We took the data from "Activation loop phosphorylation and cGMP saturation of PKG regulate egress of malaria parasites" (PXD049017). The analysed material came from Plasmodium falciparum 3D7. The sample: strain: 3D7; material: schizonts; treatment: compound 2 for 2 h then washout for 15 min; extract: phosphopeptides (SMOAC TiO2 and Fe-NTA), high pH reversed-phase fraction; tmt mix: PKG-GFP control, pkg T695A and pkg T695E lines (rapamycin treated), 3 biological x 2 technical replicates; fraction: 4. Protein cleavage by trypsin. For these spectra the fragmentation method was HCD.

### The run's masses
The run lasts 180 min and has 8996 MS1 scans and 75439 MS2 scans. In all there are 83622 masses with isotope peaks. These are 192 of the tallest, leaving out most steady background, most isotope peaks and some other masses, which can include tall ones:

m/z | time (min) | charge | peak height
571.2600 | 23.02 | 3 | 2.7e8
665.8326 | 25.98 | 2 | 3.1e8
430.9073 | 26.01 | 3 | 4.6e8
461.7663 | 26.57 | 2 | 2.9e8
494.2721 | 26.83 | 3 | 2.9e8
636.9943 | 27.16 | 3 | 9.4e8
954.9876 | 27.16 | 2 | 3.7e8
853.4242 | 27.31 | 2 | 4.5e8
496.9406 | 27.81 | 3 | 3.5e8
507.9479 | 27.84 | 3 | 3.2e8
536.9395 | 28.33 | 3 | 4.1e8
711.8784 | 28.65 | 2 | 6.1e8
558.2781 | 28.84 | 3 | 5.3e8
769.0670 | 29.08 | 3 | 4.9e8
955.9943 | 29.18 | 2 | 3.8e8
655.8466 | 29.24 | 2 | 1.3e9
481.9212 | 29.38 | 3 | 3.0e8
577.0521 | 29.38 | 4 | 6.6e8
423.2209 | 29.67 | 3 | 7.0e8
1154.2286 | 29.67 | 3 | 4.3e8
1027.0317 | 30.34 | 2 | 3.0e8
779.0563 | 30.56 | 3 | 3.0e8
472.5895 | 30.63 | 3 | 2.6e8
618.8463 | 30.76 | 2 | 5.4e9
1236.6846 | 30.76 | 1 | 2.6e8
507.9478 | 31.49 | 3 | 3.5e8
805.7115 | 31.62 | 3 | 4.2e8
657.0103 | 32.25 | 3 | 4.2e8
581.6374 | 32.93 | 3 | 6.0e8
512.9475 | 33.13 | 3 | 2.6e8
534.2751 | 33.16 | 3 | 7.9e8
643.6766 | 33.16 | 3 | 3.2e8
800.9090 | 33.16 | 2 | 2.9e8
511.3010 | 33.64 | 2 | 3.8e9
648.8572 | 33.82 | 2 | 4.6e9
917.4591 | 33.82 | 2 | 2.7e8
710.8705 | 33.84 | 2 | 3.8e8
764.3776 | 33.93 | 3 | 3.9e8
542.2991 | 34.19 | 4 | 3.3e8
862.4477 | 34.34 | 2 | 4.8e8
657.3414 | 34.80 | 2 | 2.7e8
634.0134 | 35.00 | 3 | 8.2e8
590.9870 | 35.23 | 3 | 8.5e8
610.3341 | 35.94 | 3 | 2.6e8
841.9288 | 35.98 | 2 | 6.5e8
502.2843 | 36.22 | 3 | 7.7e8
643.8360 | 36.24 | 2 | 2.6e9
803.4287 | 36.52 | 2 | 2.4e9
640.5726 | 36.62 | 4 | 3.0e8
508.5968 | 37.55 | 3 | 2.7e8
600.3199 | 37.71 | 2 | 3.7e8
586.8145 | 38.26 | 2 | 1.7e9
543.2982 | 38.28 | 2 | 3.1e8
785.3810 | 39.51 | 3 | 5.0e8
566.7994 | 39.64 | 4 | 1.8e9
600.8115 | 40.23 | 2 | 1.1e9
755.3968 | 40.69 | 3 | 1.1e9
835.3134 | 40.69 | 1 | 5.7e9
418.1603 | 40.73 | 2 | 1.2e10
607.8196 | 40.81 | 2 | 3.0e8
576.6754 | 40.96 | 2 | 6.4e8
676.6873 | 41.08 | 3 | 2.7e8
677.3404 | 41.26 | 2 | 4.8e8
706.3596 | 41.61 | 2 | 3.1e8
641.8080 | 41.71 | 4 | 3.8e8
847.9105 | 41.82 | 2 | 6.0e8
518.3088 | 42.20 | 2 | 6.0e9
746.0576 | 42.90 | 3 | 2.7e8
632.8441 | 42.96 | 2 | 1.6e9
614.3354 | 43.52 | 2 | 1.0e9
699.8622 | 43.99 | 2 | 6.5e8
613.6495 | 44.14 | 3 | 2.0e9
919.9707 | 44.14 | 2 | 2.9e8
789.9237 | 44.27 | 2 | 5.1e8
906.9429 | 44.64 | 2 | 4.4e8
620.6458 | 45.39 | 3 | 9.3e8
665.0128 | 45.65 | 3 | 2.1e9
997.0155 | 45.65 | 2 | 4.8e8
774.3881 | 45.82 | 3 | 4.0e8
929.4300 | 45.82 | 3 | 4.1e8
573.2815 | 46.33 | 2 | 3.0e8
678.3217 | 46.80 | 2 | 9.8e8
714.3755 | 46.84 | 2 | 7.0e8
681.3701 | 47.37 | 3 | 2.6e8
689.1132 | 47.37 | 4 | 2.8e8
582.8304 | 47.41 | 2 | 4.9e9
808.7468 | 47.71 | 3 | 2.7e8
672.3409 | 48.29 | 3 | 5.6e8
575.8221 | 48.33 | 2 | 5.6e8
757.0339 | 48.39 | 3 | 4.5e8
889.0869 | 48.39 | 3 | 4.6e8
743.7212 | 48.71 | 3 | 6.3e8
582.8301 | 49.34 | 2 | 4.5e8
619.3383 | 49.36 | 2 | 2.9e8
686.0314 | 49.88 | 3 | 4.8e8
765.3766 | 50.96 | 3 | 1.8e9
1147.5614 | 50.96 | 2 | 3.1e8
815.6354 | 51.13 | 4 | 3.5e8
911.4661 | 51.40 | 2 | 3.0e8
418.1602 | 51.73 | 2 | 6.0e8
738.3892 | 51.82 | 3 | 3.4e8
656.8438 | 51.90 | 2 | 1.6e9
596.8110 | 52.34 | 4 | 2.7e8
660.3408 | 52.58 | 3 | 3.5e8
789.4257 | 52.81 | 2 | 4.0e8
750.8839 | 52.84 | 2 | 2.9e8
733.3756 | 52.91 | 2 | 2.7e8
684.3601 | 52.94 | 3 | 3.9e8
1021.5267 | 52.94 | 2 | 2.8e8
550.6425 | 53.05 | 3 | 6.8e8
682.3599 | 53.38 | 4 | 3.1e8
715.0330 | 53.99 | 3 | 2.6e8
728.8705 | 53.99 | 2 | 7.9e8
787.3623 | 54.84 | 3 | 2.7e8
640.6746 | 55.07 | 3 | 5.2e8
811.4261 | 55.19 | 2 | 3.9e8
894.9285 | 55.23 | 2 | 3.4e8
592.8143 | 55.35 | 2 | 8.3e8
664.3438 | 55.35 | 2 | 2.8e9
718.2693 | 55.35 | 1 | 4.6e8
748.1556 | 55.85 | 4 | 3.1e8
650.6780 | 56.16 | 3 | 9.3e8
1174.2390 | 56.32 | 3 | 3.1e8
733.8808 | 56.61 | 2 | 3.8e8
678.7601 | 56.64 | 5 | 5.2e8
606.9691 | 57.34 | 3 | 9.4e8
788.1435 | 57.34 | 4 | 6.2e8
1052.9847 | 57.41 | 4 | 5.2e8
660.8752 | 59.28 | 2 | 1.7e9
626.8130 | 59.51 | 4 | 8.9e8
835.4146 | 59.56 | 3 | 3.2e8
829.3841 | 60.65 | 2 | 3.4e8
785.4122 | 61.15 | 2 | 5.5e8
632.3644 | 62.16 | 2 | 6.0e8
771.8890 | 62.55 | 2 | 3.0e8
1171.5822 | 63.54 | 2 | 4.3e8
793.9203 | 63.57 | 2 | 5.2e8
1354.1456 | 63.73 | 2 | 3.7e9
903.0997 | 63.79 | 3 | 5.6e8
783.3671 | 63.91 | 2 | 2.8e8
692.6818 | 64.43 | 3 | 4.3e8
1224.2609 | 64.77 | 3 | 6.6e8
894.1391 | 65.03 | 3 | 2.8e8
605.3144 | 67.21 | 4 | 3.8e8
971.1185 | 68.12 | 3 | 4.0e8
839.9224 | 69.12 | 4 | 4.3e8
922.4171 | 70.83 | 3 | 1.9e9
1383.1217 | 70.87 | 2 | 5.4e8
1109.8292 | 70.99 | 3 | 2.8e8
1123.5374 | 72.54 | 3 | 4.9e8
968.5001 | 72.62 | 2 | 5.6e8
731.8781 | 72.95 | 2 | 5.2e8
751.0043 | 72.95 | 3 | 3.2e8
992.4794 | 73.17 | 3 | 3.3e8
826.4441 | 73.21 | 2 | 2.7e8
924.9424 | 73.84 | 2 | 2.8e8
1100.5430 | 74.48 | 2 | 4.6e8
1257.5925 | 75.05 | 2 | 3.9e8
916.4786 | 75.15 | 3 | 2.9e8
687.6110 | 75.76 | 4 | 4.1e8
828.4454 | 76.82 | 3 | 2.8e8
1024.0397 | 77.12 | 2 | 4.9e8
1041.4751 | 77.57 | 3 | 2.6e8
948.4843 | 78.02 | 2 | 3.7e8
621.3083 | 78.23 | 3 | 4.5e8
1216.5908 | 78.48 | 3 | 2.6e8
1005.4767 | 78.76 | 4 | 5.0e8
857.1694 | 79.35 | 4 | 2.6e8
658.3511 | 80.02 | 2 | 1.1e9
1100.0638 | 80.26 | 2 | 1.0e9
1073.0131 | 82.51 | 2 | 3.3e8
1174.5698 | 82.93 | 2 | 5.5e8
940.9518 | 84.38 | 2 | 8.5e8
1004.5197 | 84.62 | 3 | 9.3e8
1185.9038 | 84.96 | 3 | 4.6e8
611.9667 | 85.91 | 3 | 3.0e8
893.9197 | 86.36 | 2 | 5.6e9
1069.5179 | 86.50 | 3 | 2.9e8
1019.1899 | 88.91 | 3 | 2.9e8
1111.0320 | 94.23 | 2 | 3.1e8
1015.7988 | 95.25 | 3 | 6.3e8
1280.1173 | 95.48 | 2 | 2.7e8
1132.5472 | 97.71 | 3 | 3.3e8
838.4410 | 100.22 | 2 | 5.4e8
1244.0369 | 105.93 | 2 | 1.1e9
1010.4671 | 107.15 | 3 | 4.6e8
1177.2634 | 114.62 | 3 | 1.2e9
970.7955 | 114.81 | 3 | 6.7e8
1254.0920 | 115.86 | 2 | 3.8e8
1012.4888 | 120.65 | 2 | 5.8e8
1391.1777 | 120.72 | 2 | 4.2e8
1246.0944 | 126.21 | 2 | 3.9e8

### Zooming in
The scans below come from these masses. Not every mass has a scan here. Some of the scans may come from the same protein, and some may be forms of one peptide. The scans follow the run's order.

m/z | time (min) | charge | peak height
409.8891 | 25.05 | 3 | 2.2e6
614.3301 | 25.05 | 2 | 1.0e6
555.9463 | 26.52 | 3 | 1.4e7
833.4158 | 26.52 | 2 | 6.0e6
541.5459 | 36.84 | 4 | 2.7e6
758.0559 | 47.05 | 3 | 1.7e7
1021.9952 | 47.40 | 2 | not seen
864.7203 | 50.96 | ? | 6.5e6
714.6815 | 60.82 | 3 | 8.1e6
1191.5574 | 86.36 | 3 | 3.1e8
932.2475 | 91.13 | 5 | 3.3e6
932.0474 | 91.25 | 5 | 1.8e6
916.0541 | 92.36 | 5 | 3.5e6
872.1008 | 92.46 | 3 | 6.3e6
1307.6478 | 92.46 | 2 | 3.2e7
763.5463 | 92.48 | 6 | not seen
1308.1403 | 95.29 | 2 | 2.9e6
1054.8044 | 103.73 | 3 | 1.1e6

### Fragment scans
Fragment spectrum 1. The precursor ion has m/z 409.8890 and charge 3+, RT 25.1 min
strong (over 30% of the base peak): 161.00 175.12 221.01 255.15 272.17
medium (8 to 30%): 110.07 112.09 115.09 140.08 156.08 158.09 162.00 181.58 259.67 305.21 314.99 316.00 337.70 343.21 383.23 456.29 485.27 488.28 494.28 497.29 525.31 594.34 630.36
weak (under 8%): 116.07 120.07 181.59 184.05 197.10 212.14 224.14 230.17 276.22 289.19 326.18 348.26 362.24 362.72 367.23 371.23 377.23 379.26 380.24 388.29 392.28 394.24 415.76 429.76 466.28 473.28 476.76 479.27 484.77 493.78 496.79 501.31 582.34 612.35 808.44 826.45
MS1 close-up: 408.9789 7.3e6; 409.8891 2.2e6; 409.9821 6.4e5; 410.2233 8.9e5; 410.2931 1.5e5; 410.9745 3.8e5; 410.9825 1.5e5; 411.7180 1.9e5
Candidate sequences: {"[TMTpro]-GRSS[Phospho]LAPR": "high, 85%", "[TMTpro]-GRS[Phospho]SLAPR": "very low, 15%"}
Too few site-determining ions to place the modification firmly.
Interpreted peaks (top candidate): imm R-NH3 = 112.09; y1-NH3 = 158.09; y1 = 175.12; y2-NH3 = 255.15; b2++ = 259.67; y2 = 272.17; tag ion = 305.21; y3-NH3 = 326.18; b4-H3PO4++ = 337.70; y3 = 343.21; b1 = 362.24; precursor-H3PO4+++ = 377.23; b5-H3PO4++ = 394.24; b6-H3PO4++ = 429.76; y4 = 456.29; b2-NH3 = 501.31; y5-H3PO4 = 525.31; y6-H3PO4 = 612.35

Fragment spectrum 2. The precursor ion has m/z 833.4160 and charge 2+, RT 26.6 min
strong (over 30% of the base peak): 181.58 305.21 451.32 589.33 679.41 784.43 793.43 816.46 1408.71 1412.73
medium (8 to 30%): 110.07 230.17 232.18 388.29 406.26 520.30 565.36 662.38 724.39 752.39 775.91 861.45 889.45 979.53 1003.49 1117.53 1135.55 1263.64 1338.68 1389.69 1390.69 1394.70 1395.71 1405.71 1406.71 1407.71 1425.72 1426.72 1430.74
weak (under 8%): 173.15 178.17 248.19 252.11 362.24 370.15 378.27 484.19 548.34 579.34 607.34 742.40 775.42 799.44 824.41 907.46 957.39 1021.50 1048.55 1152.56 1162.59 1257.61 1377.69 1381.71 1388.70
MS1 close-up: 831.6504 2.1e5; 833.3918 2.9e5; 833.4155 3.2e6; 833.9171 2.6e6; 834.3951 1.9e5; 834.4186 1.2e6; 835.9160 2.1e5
Candidate sequences: {"[TMTpro]-TNS[Phospho]YHNNK[TMTpro]": "very high, 99%"}
Interpreted peaks: imm H = 110.07; int(HN) = 252.11; tag ion = 305.21; a1 = 378.27; b1 = 406.26; y1 = 451.32; b2 = 520.30; y2-NH3 = 548.34; y2 = 565.36; b3-H3PO4 = 589.33; y3-NH3 = 662.38; y3 = 679.41; b4-H3PO4 = 752.39; precursor-H3PO4++ = 784.43; y4-NH3 = 799.44; y4 = 816.46; precursor-H2O++ = 824.41; b5-H3PO4 = 889.45; y5 = 979.53; b6-H3PO4 = 1003.49; y6-H3PO4 = 1048.55; b7-H3PO4 = 1117.53; y7-H3PO4 = 1162.59

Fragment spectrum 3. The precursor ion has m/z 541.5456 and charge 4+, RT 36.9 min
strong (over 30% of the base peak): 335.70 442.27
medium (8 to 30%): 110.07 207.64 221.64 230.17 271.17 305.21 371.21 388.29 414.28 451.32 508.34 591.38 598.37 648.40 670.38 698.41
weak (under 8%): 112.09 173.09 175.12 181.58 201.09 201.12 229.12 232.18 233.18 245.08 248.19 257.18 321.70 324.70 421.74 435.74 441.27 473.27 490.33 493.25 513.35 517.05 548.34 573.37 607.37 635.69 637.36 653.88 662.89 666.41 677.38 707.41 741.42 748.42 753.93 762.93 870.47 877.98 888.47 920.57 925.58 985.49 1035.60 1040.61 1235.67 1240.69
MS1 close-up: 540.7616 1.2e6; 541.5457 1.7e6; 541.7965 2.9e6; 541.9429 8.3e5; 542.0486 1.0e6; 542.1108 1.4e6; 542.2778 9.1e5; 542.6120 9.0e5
Candidate sequences: {"[TMTpro]-HVEAEDK[TMTpro]GT[Phospho]GK[TMTpro]": "very high, 99%"}
Interpreted peaks: imm H = 110.07; int(EA-CO) = 173.09; int(EA) = 201.09; int(VE-CO) = 201.12; b1++ = 221.64; int(VE) = 229.12; int(ED) = 245.08; b2++ = 271.17; tag ion = 305.21; y4-H3PO4++ = 324.70; b3++ = 335.70; b4++ = 371.21; a1 = 414.28; b5++ = 435.74; b1 = 442.27; y1 = 451.32; b7+++ = 473.27; y2-H2O = 490.33; b6++ = 493.25; y2 = 508.34; a2 = 513.35; precursor-H3PO4++++ = 517.05; int(DK[TMTpro]) = 548.34; y3-H3PO4 = 591.38; y6-H3PO4++ = 598.37; y4-H3PO4 = 648.40; y7-H3PO4++ = 662.89; b3 = 670.38; int(EDK[TMTpro]) = 677.38; y8-H3PO4++ = 698.41; b4 = 741.42; int(AEDK[TMTpro]) = 748.42; y9-H3PO4++ = 762.93; b5 = 870.47; b6 = 985.49

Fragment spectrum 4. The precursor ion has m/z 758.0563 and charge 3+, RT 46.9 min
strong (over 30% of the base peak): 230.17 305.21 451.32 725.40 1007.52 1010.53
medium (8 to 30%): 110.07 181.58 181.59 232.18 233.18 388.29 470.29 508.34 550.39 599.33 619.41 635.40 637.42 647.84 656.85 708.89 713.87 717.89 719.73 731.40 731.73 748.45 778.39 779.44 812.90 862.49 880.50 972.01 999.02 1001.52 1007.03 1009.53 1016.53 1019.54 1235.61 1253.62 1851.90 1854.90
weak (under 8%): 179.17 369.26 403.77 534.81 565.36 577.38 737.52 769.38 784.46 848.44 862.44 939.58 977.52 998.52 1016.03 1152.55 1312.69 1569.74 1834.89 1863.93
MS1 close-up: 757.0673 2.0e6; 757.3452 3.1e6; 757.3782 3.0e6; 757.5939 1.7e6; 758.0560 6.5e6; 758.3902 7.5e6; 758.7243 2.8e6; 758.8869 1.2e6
Candidate sequences: {"[TMTpro]-K[TMTpro]SDEEDNES[Phospho]VK[TMTpro]": "very high, 99%"}
Interpreted peaks: tag ion = 305.21; b1++ = 369.26; b2-H2O++ = 403.77; y1 = 451.32; b3++ = 470.29; b4++ = 534.81; y2 = 550.39; b5++ = 599.33; y3-H3PO4 = 619.41; b6-H2O++ = 647.84; b6++ = 656.85; b7++ = 713.87; precursor-H3PO4+++ = 725.40; b1 = 737.52; y4-H3PO4 = 748.45; b8-H2O++ = 769.38; b8++ = 778.39; b9-H3PO4++ = 812.90; b10-H3PO4++ = 862.44; y5-H3PO4 = 862.49; b3 = 939.58; y6-H3PO4 = 977.52; y8-H3PO4 = 1235.61; b6 = 1312.69

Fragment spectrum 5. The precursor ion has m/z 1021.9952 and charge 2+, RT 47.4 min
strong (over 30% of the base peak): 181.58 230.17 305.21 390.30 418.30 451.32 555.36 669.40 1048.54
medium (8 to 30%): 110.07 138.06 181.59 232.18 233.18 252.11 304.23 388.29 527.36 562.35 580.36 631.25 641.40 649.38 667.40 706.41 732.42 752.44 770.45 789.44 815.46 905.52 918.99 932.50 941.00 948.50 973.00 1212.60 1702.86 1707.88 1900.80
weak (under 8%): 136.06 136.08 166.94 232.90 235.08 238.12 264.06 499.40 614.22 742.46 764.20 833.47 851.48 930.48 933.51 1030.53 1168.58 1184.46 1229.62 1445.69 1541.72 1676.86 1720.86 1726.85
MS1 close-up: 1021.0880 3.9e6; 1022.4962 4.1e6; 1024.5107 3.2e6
Candidate sequences: {"[TMTpro]-IHNTYDM[Oxidation]T[Phospho]SEK[TMTpro]": "moderate, 65%", "[TMTpro]-IHNTYDM[Oxidation]TS[Phospho]EK[TMTpro]": "very low, 30%"}
Too few site-determining ions to place the modification firmly.
Interpreted peaks (top candidate): imm H = 110.07; imm Y = 136.08; int(HN) = 252.11; tag ion = 305.21; a1 = 390.30; b1 = 418.30; y1 = 451.32; a2 = 527.36; b2 = 555.36; y2-H2O = 562.35; y2 = 580.36; a3 = 641.40; y3-H2O = 649.38; y3 = 667.40; b3 = 669.40; a4 = 742.46; b4-H2O = 752.44; b4 = 770.45; a5 = 905.52; b5 = 933.51; precursor-H3PO4++ = 973.00; b6-H2O = 1030.53; b6 = 1048.54

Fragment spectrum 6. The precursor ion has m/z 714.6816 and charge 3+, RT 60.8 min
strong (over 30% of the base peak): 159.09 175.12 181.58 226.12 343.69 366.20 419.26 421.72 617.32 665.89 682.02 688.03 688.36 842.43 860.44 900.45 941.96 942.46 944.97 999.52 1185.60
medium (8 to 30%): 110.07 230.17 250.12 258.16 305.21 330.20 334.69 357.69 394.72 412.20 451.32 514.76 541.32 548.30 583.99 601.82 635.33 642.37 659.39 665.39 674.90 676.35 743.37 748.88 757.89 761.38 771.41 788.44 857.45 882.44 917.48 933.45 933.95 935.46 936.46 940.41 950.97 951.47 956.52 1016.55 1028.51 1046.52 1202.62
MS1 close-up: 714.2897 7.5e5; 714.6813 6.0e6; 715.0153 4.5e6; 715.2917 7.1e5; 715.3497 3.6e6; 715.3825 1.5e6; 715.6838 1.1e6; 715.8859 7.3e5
Candidate sequences: {"[TMTpro]-NES[Phospho]PQWVEETNIRR": "very high, 99%"}
Interpreted peaks: imm W = 159.09; y1 = 175.12; int(PQ) = 226.12; tag ion = 305.21; y5++ = 330.20; y6++ = 394.72; int(PQW) = 412.20; b1 = 419.26; y4-NH3 = 541.32; b2 = 548.30; y9++ = 601.82; b3-H3PO4 = 617.32; y5-NH3 = 642.37; y5 = 659.39; precursor-H3PO4+++ = 682.02; y12-H3PO4++ = 748.88; y6-NH3 = 771.41; y6 = 788.44; b5-H3PO4 = 842.43; y7-NH3 = 900.45; y7 = 917.48; b5 = 940.41; y8-NH3 = 999.52; y8 = 1016.55; b6-H3PO4 = 1028.51; y9-NH3 = 1185.60; y9 = 1202.62

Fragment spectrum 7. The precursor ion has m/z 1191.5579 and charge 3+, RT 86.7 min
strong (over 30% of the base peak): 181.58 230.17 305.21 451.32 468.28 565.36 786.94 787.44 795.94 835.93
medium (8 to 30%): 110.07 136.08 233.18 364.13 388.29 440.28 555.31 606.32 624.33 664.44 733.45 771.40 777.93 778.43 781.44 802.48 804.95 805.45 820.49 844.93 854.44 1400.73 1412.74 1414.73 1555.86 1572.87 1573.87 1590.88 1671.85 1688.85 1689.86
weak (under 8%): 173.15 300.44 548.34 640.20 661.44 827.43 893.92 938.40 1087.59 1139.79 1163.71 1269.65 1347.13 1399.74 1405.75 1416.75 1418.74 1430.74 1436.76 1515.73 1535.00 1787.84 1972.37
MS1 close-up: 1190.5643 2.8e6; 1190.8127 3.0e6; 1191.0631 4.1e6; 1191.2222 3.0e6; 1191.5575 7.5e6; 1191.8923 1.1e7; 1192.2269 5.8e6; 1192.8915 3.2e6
Candidate sequences: none found

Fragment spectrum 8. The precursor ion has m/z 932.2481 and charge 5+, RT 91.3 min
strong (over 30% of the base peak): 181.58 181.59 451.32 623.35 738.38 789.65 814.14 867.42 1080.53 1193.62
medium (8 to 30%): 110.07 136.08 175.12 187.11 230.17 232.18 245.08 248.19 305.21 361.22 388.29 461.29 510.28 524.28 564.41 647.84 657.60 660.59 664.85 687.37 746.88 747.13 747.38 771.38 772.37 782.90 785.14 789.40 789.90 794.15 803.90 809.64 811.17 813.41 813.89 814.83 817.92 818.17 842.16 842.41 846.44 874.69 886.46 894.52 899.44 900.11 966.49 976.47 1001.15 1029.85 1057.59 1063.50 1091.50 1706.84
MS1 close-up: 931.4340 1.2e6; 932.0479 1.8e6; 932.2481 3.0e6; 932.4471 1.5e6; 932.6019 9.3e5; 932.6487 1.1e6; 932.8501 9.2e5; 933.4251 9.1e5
Candidate sequences: {"[TMTpro]-K[TMTpro]S[Phospho]DEEDNES[Phospho]VK[TMTpro]HENHVNDGNLLNVEDVYSVR as its M+1 isotope": "moderate, 80%", "[TMTpro]-K[TMTpro]S[Phospho]DEEDNES[Phospho]VK[TMTpro]HEN[Deamidated]HVNDGNLLNVEDVYSVR": "very low, 5%"}
The extra dalton could be deamidation or an isotope peak.
Interpreted peaks (top candidate): imm H = 110.07; imm Y = 136.08; y1 = 175.12; tag ion = 305.21; y3 = 361.22; b3-H3PO4++ = 461.29; b3++ = 510.28; y4 = 524.28; y5 = 623.35; b6-H3PO4++ = 647.84; y6 = 738.38; y7 = 867.42; y8 = 966.49; y9-NH3 = 1063.50; y9 = 1080.53; y10 = 1193.62; y15 = 1706.84

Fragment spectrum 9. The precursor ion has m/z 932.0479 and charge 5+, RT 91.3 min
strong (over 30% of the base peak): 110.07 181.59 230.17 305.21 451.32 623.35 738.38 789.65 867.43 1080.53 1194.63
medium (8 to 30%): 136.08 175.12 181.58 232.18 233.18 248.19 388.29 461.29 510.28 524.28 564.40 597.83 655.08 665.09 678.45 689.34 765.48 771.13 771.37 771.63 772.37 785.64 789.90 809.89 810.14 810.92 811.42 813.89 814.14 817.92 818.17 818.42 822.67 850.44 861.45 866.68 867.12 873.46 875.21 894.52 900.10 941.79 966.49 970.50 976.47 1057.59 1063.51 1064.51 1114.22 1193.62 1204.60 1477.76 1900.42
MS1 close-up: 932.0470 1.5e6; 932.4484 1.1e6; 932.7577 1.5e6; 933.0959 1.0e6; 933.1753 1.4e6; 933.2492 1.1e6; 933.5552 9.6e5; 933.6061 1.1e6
Candidate sequences: {"[TMTpro]-K[TMTpro]S[Phospho]DEEDNES[Phospho]VK[TMTpro]HENHVNDGNLLNVEDVYSVR": "high, 90%"}
Interpreted peaks: imm H = 110.07; imm Y = 136.08; y1 = 175.12; tag ion = 305.21; b3-H3PO4++ = 461.29; b3++ = 510.28; y4 = 524.28; y5 = 623.35; y6 = 738.38; y8 = 966.49; y9-NH3 = 1063.51; y9-NH3 isotope = 1064.51; y9 = 1080.53; y10 = 1193.62; y10 isotope = 1194.63; y13 = 1477.76

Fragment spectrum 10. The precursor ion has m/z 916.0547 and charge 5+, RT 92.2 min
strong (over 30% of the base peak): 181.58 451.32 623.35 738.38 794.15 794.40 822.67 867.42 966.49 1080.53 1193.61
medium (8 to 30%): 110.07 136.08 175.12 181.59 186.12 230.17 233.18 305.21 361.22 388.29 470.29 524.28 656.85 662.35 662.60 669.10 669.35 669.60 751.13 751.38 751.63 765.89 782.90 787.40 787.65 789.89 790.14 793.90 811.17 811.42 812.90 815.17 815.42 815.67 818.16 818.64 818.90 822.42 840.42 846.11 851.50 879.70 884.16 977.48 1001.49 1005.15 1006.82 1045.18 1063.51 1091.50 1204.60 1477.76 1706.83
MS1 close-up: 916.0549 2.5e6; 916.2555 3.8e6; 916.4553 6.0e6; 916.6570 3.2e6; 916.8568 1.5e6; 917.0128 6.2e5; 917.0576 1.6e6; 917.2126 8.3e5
Against scan 9, the neutral mass is about 79.97 Da lighter. Shared peaks include scan 9's y1, y4, y5, y6, y8, y9, y10 and y13. Moved by the same mass, divided by the ion's charge: scan 9's b3++ to 470.29.
Candidate sequences: {"[TMTpro]-K[TMTpro]SDEEDNES[Phospho]VK[TMTpro]HENHVNDGNLLNVEDVYSVR": "high, 85%"}
Interpreted peaks: imm H = 110.07; imm Y = 136.08; y1 = 175.12; tag ion = 305.21; y3 = 361.22; b3++ = 470.29; y4 = 524.28; y5 = 623.35; b6++ = 656.85; y6 = 738.38; b9-H3PO4++ = 812.90; y7 = 867.42; y8 = 966.49; y9-NH3 = 1063.51; y9 = 1080.53; y10 = 1193.61; y13 = 1477.76; y15 = 1706.83

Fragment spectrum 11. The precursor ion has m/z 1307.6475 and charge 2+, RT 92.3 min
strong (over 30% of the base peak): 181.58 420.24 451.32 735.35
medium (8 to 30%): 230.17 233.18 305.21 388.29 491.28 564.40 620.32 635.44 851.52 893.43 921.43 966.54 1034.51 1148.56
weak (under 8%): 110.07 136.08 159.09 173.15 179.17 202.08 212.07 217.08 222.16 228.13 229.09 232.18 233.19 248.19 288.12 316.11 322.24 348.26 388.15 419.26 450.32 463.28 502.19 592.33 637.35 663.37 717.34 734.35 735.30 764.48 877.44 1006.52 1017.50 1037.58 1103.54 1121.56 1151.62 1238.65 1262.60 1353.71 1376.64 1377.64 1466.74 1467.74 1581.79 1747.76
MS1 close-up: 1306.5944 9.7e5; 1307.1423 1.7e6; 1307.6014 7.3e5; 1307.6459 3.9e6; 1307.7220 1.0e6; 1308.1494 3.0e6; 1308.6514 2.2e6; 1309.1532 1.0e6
Candidate sequences: {"[TMTpro]-DAEDWLNNNSNADSEALK[TMTpro]": "very high, 99%"}
Interpreted peaks: imm W = 159.09; int(NS) = 202.08; int(SE) = 217.08; int(LN) = 228.13; int(NN) = 229.09; int(SEA) = 288.12; tag ion = 305.21; int(AED) = 316.11; int(SNAD) = 388.15; b1 = 420.24; y1 = 451.32; a2 = 463.28; b2 = 491.28; int(AEDW) = 502.19; y2 = 564.40; a3 = 592.33; b3 = 620.32; y3 = 635.44; b4-H2O = 717.34; b4 = 735.35; y4 = 764.48; y5 = 851.52; a5 = 893.43; b5 = 921.43; y6 = 966.54; a6 = 1006.52; b6 = 1034.51; y7 = 1037.58; b7 = 1148.56; y8 = 1151.62; y9 = 1238.65; b8 = 1262.60; b9 = 1376.64; b9 isotope = 1377.64; y11 = 1466.74; y11 isotope = 1467.74

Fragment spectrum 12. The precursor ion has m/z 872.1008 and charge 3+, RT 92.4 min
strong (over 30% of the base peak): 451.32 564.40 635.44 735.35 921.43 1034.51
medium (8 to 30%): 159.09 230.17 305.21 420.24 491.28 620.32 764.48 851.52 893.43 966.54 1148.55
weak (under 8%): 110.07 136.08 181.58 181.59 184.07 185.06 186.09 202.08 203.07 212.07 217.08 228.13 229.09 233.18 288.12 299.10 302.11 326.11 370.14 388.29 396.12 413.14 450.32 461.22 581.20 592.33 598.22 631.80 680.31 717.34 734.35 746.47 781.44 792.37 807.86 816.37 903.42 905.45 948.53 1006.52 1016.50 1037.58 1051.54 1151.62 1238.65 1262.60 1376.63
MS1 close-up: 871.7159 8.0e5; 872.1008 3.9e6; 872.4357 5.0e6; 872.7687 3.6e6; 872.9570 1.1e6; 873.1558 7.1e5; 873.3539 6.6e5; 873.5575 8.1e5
Same neutral mass as scan 11, in a different charge state and at about the same time. The peaks in common include scan 11's y2, y3, y4, y5, y6, y7, y8 and y9.
Candidate sequences: {"[TMTpro]-DAEDWLNNNSNADSEALK[TMTpro]": "very high, 99%"}
Interpreted peaks: imm W = 159.09; int(NS-H2O) = 184.07; int(DS-H2O) = 185.06; int(NA) = 186.09; int(NS) = 202.08; int(DS) = 203.07; int(SE) = 217.08; int(LN) = 228.13; int(NN) = 229.09; int(SEA) = 288.12; int(DW) = 302.11; tag ion = 305.21; b1 = 420.24; y1 = 451.32; b2 = 491.28; y2 = 564.40; a3 = 592.33; b3 = 620.32; y3 = 635.44; b4-H2O = 717.34; b4 = 735.35; y4-H2O = 746.47; y4 = 764.48; y5 = 851.52; a5 = 893.43; b5-H2O = 903.42; b5 = 921.43; y6-H2O = 948.53; y6 = 966.54; a6 = 1006.52; b6-H2O = 1016.50; b6 = 1034.51; y7 = 1037.58; b7 = 1148.55; y8 = 1151.62; y9 = 1238.65; b8 = 1262.60; b9 = 1376.63

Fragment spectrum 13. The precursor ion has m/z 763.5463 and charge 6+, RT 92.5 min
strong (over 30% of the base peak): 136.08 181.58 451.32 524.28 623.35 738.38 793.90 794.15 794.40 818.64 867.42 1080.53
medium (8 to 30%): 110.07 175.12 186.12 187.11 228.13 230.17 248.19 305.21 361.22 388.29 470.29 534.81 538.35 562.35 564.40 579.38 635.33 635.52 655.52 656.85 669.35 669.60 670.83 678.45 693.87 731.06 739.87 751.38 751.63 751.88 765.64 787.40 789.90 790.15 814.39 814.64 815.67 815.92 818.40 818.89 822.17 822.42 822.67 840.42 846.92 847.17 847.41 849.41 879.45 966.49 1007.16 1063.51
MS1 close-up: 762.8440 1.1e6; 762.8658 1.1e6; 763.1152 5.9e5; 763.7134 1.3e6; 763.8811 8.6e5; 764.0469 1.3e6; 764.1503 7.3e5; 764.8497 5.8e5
Same neutral mass as scan 10, in a different charge state and at about the same time. Shared peaks include scan 10's y1, y3, y4, y5, y6, y7, y8 and y9.
Candidate sequences: {"[TMTpro]-K[TMTpro]SDEEDNES[Phospho]VK[TMTpro]HENHVNDGNLLNVEDVYSVR": "high, 90%"}
Interpreted peaks: imm H = 110.07; imm Y = 136.08; y1 = 175.12; tag ion = 305.21; y3 = 361.22; b3++ = 470.29; y4 = 524.28; b4++ = 534.81; y5 = 623.35; b6++ = 656.85; y6 = 738.38; y7-H2O = 849.41; y7 = 867.42; y8 = 966.49; y9-NH3 = 1063.51; y9 = 1080.53

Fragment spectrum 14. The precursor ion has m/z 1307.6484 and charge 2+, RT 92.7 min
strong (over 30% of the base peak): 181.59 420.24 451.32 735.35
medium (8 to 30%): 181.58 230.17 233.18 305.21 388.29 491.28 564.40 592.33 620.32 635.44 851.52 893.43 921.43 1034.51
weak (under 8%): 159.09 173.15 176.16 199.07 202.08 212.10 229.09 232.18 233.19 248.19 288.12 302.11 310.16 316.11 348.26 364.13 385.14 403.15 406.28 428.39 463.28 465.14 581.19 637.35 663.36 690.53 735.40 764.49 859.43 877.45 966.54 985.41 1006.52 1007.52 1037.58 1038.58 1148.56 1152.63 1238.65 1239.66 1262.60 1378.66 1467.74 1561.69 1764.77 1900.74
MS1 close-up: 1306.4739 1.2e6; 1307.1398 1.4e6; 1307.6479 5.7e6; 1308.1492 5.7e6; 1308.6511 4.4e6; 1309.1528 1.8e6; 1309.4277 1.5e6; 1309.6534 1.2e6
Same neutral mass as scan 12, at another charge and at about the same time. Recurring here: scan 12's y1, y2, y3, y4, y5, y6, y7 and y9.
Candidate sequences: {"[TMTpro]-DAEDWLNNNSNADSEALK[TMTpro]": "very high, 99%"}
Interpreted peaks: imm W = 159.09; int(NS) = 202.08; int(NN) = 229.09; int(SEA) = 288.12; int(DW) = 302.11; tag ion = 305.21; int(AED) = 316.11; int(ADSE) = 403.15; b1 = 420.24; y1 = 451.32; a2 = 463.28; b2 = 491.28; y2 = 564.40; a3 = 592.33; b3 = 620.32; y3 = 635.44; b4 = 735.35; y4 = 764.49; y5 = 851.52; a5 = 893.43; b5 = 921.43; y6 = 966.54; a6 = 1006.52; a6 isotope = 1007.52; b6 = 1034.51; y7 = 1037.58; y7 isotope = 1038.58; b7 = 1148.56; y9 = 1238.65; b8 = 1262.60

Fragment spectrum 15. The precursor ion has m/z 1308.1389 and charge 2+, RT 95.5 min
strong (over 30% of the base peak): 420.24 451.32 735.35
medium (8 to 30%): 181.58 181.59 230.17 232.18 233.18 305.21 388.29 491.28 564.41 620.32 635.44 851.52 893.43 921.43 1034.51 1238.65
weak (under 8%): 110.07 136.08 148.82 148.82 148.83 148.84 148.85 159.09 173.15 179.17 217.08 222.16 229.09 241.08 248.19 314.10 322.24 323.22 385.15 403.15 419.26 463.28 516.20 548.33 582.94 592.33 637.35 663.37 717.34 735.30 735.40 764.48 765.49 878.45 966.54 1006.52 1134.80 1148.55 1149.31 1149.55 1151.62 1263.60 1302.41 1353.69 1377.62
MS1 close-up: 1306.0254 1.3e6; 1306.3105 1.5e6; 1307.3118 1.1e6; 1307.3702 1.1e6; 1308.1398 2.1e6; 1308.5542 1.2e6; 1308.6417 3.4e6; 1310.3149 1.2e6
Candidate sequences: {"[TMTpro]-DAEDWLNNN[Deamidated]SNADSEALK[TMTpro]": "low, 50%", "[TMTpro]-DAEDWLNN[Deamidated]NSNADSEALK[TMTpro]": "very low, 30%", "[TMTpro]-DAEDWLN[Deamidated]NNSNADSEALK[TMTpro]": "very low, 20%"}
Too few site-determining ions to place the modification firmly.
Interpreted peaks (top candidate): imm W = 159.09; int(SE) = 217.08; int(NN) = 229.09; tag ion = 305.21; int(ADSE) = 403.15; b1 = 420.24; y1 = 451.32; a2 = 463.28; b2 = 491.28; y2 = 564.41; a3 = 592.33; b3 = 620.32; y3 = 635.44; b4-H2O = 717.34; b4 = 735.35; y4 = 764.48; y5 = 851.52; a5 = 893.43; b5 = 921.43; y6 = 966.54; a6 = 1006.52; b6 = 1034.51; b7 = 1148.55; b7 isotope = 1149.55; y8 = 1151.62; y9 = 1238.65; y10 = 1353.69; b9 = 1377.62

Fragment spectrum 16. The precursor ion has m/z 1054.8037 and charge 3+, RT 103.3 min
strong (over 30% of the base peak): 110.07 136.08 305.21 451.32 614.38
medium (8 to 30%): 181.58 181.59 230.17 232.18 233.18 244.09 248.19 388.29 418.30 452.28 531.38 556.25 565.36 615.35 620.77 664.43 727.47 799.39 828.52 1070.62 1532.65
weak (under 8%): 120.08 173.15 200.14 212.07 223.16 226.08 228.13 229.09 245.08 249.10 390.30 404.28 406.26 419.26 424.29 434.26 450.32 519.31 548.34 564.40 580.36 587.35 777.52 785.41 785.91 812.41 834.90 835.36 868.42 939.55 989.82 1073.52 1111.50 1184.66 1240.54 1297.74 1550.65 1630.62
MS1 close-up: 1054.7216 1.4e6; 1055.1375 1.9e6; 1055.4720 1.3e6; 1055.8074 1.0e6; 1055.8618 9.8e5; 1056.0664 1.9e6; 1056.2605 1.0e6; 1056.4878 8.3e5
Candidate sequences: {"[TMTpro]-FYS[Phospho]DS[Phospho]ENEYEHLNNQTIYK[TMTpro]": "low, 60%", "[TMTpro]-FYS[Phospho]DSENEY[Phospho]EHLNNQTIYK[TMTpro]": "very low, 30%", "[TMTpro]-FYSDS[Phospho]ENEY[Phospho]EHLNNQTIYK[TMTpro]": "very low, 5%"}
Too few site-determining ions to place the modification firmly.
Interpreted peaks (top candidate): imm H = 110.07; imm F = 120.08; imm Y = 136.08; int(LN-CO) = 200.14; int(EN-H2O) = 226.08; int(LN) = 228.13; int(NN) = 229.09; int(EN) = 244.09; tag ion = 305.21; a1 = 424.29; y1 = 451.32; b1 = 452.28; a2 = 587.35; y2 = 614.38; b2 = 615.35; y3 = 727.47; b4-H3PO4 = 799.39; y4 = 828.52; y5-NH3 = 939.55; y6 = 1070.62; y7 = 1184.66; y8 = 1297.74; b10-H3PO4 = 1630.62

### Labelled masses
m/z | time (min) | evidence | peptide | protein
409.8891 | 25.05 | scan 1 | [TMTpro]-GRSS[Phospho]LAPR (site uncertain) | Heterochromatin protein 1 (Q8I5K4)
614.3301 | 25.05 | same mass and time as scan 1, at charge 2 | [TMTpro]-GRSS[Phospho]LAPR (site uncertain) | Heterochromatin protein 1 (Q8I5K4)
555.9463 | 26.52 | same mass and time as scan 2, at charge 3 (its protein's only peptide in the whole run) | [TMTpro]-TNS[Phospho]YHNNK[TMTpro] | Uncharacterized protein (C0H548) (rests on one peptide)
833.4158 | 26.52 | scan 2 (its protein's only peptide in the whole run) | [TMTpro]-TNS[Phospho]YHNNK[TMTpro] | Uncharacterized protein (C0H548) (rests on one peptide)
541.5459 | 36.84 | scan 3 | [TMTpro]-HVEAEDK[TMTpro]GT[Phospho]GK[TMTpro] | BIP
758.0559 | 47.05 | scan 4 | [TMTpro]-K[TMTpro]SDEEDNES[Phospho]VK[TMTpro] | Heterochromatin protein 1 (Q8I5K4)
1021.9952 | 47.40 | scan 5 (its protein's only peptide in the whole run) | [TMTpro]-IHNTYDM[Oxidation]T[Phospho]SEK[TMTpro] (site uncertain) | RING-type E3 ubiquitin transferase (C6KTA9) (rests on one peptide)
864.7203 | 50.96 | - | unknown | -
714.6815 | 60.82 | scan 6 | [TMTpro]-NES[Phospho]PQWVEETNIRR | Heterochromatin protein 1 (Q8I5K4)
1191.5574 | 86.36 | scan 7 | unknown | -
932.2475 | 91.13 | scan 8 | [TMTpro]-K[TMTpro]S[Phospho]DEEDNES[Phospho]VK[TMTpro]HENHVNDGNLLNVEDVYSVR as its M+1 isotope (uncertain) | Heterochromatin protein 1 (Q8I5K4)
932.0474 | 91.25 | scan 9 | [TMTpro]-K[TMTpro]S[Phospho]DEEDNES[Phospho]VK[TMTpro]HENHVNDGNLLNVEDVYSVR | Heterochromatin protein 1 (Q8I5K4)
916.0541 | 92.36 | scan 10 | [TMTpro]-K[TMTpro]SDEEDNES[Phospho]VK[TMTpro]HENHVNDGNLLNVEDVYSVR | Heterochromatin protein 1 (Q8I5K4)
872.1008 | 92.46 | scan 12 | [TMTpro]-DAEDWLNNNSNADSEALK[TMTpro] | BIP
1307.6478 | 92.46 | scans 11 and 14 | [TMTpro]-DAEDWLNNNSNADSEALK[TMTpro] | BIP
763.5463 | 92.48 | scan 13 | [TMTpro]-K[TMTpro]SDEEDNES[Phospho]VK[TMTpro]HENHVNDGNLLNVEDVYSVR | Heterochromatin protein 1 (Q8I5K4)
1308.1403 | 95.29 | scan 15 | [TMTpro]-DAEDWLNNN[Deamidated]SNADSEALK[TMTpro] (site uncertain) | BIP
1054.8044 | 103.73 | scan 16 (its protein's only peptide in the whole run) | [TMTpro]-FYS[Phospho]DS[Phospho]ENEYEHLNNQTIYK[TMTpro] (site uncertain) | ATP-dependent RNA helicase (Q8IL21) (rests on one peptide)

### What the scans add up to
- Scans 1, 4, 6, 8, 9, 10 and 13: 4 peptides of Heterochromatin protein 1 (PF3D7_1220900, Q8I5K4). These scans cover residues 94-101, 128-158 and 172-185 of its 266 residues.
- Scans 3, 11, 12, 14 and 15: 2 peptides of Endoplasmic reticulum chaperone BIP (BIP, P12794). These scans cover residues 133-143 and 223-240 of its 279 residues.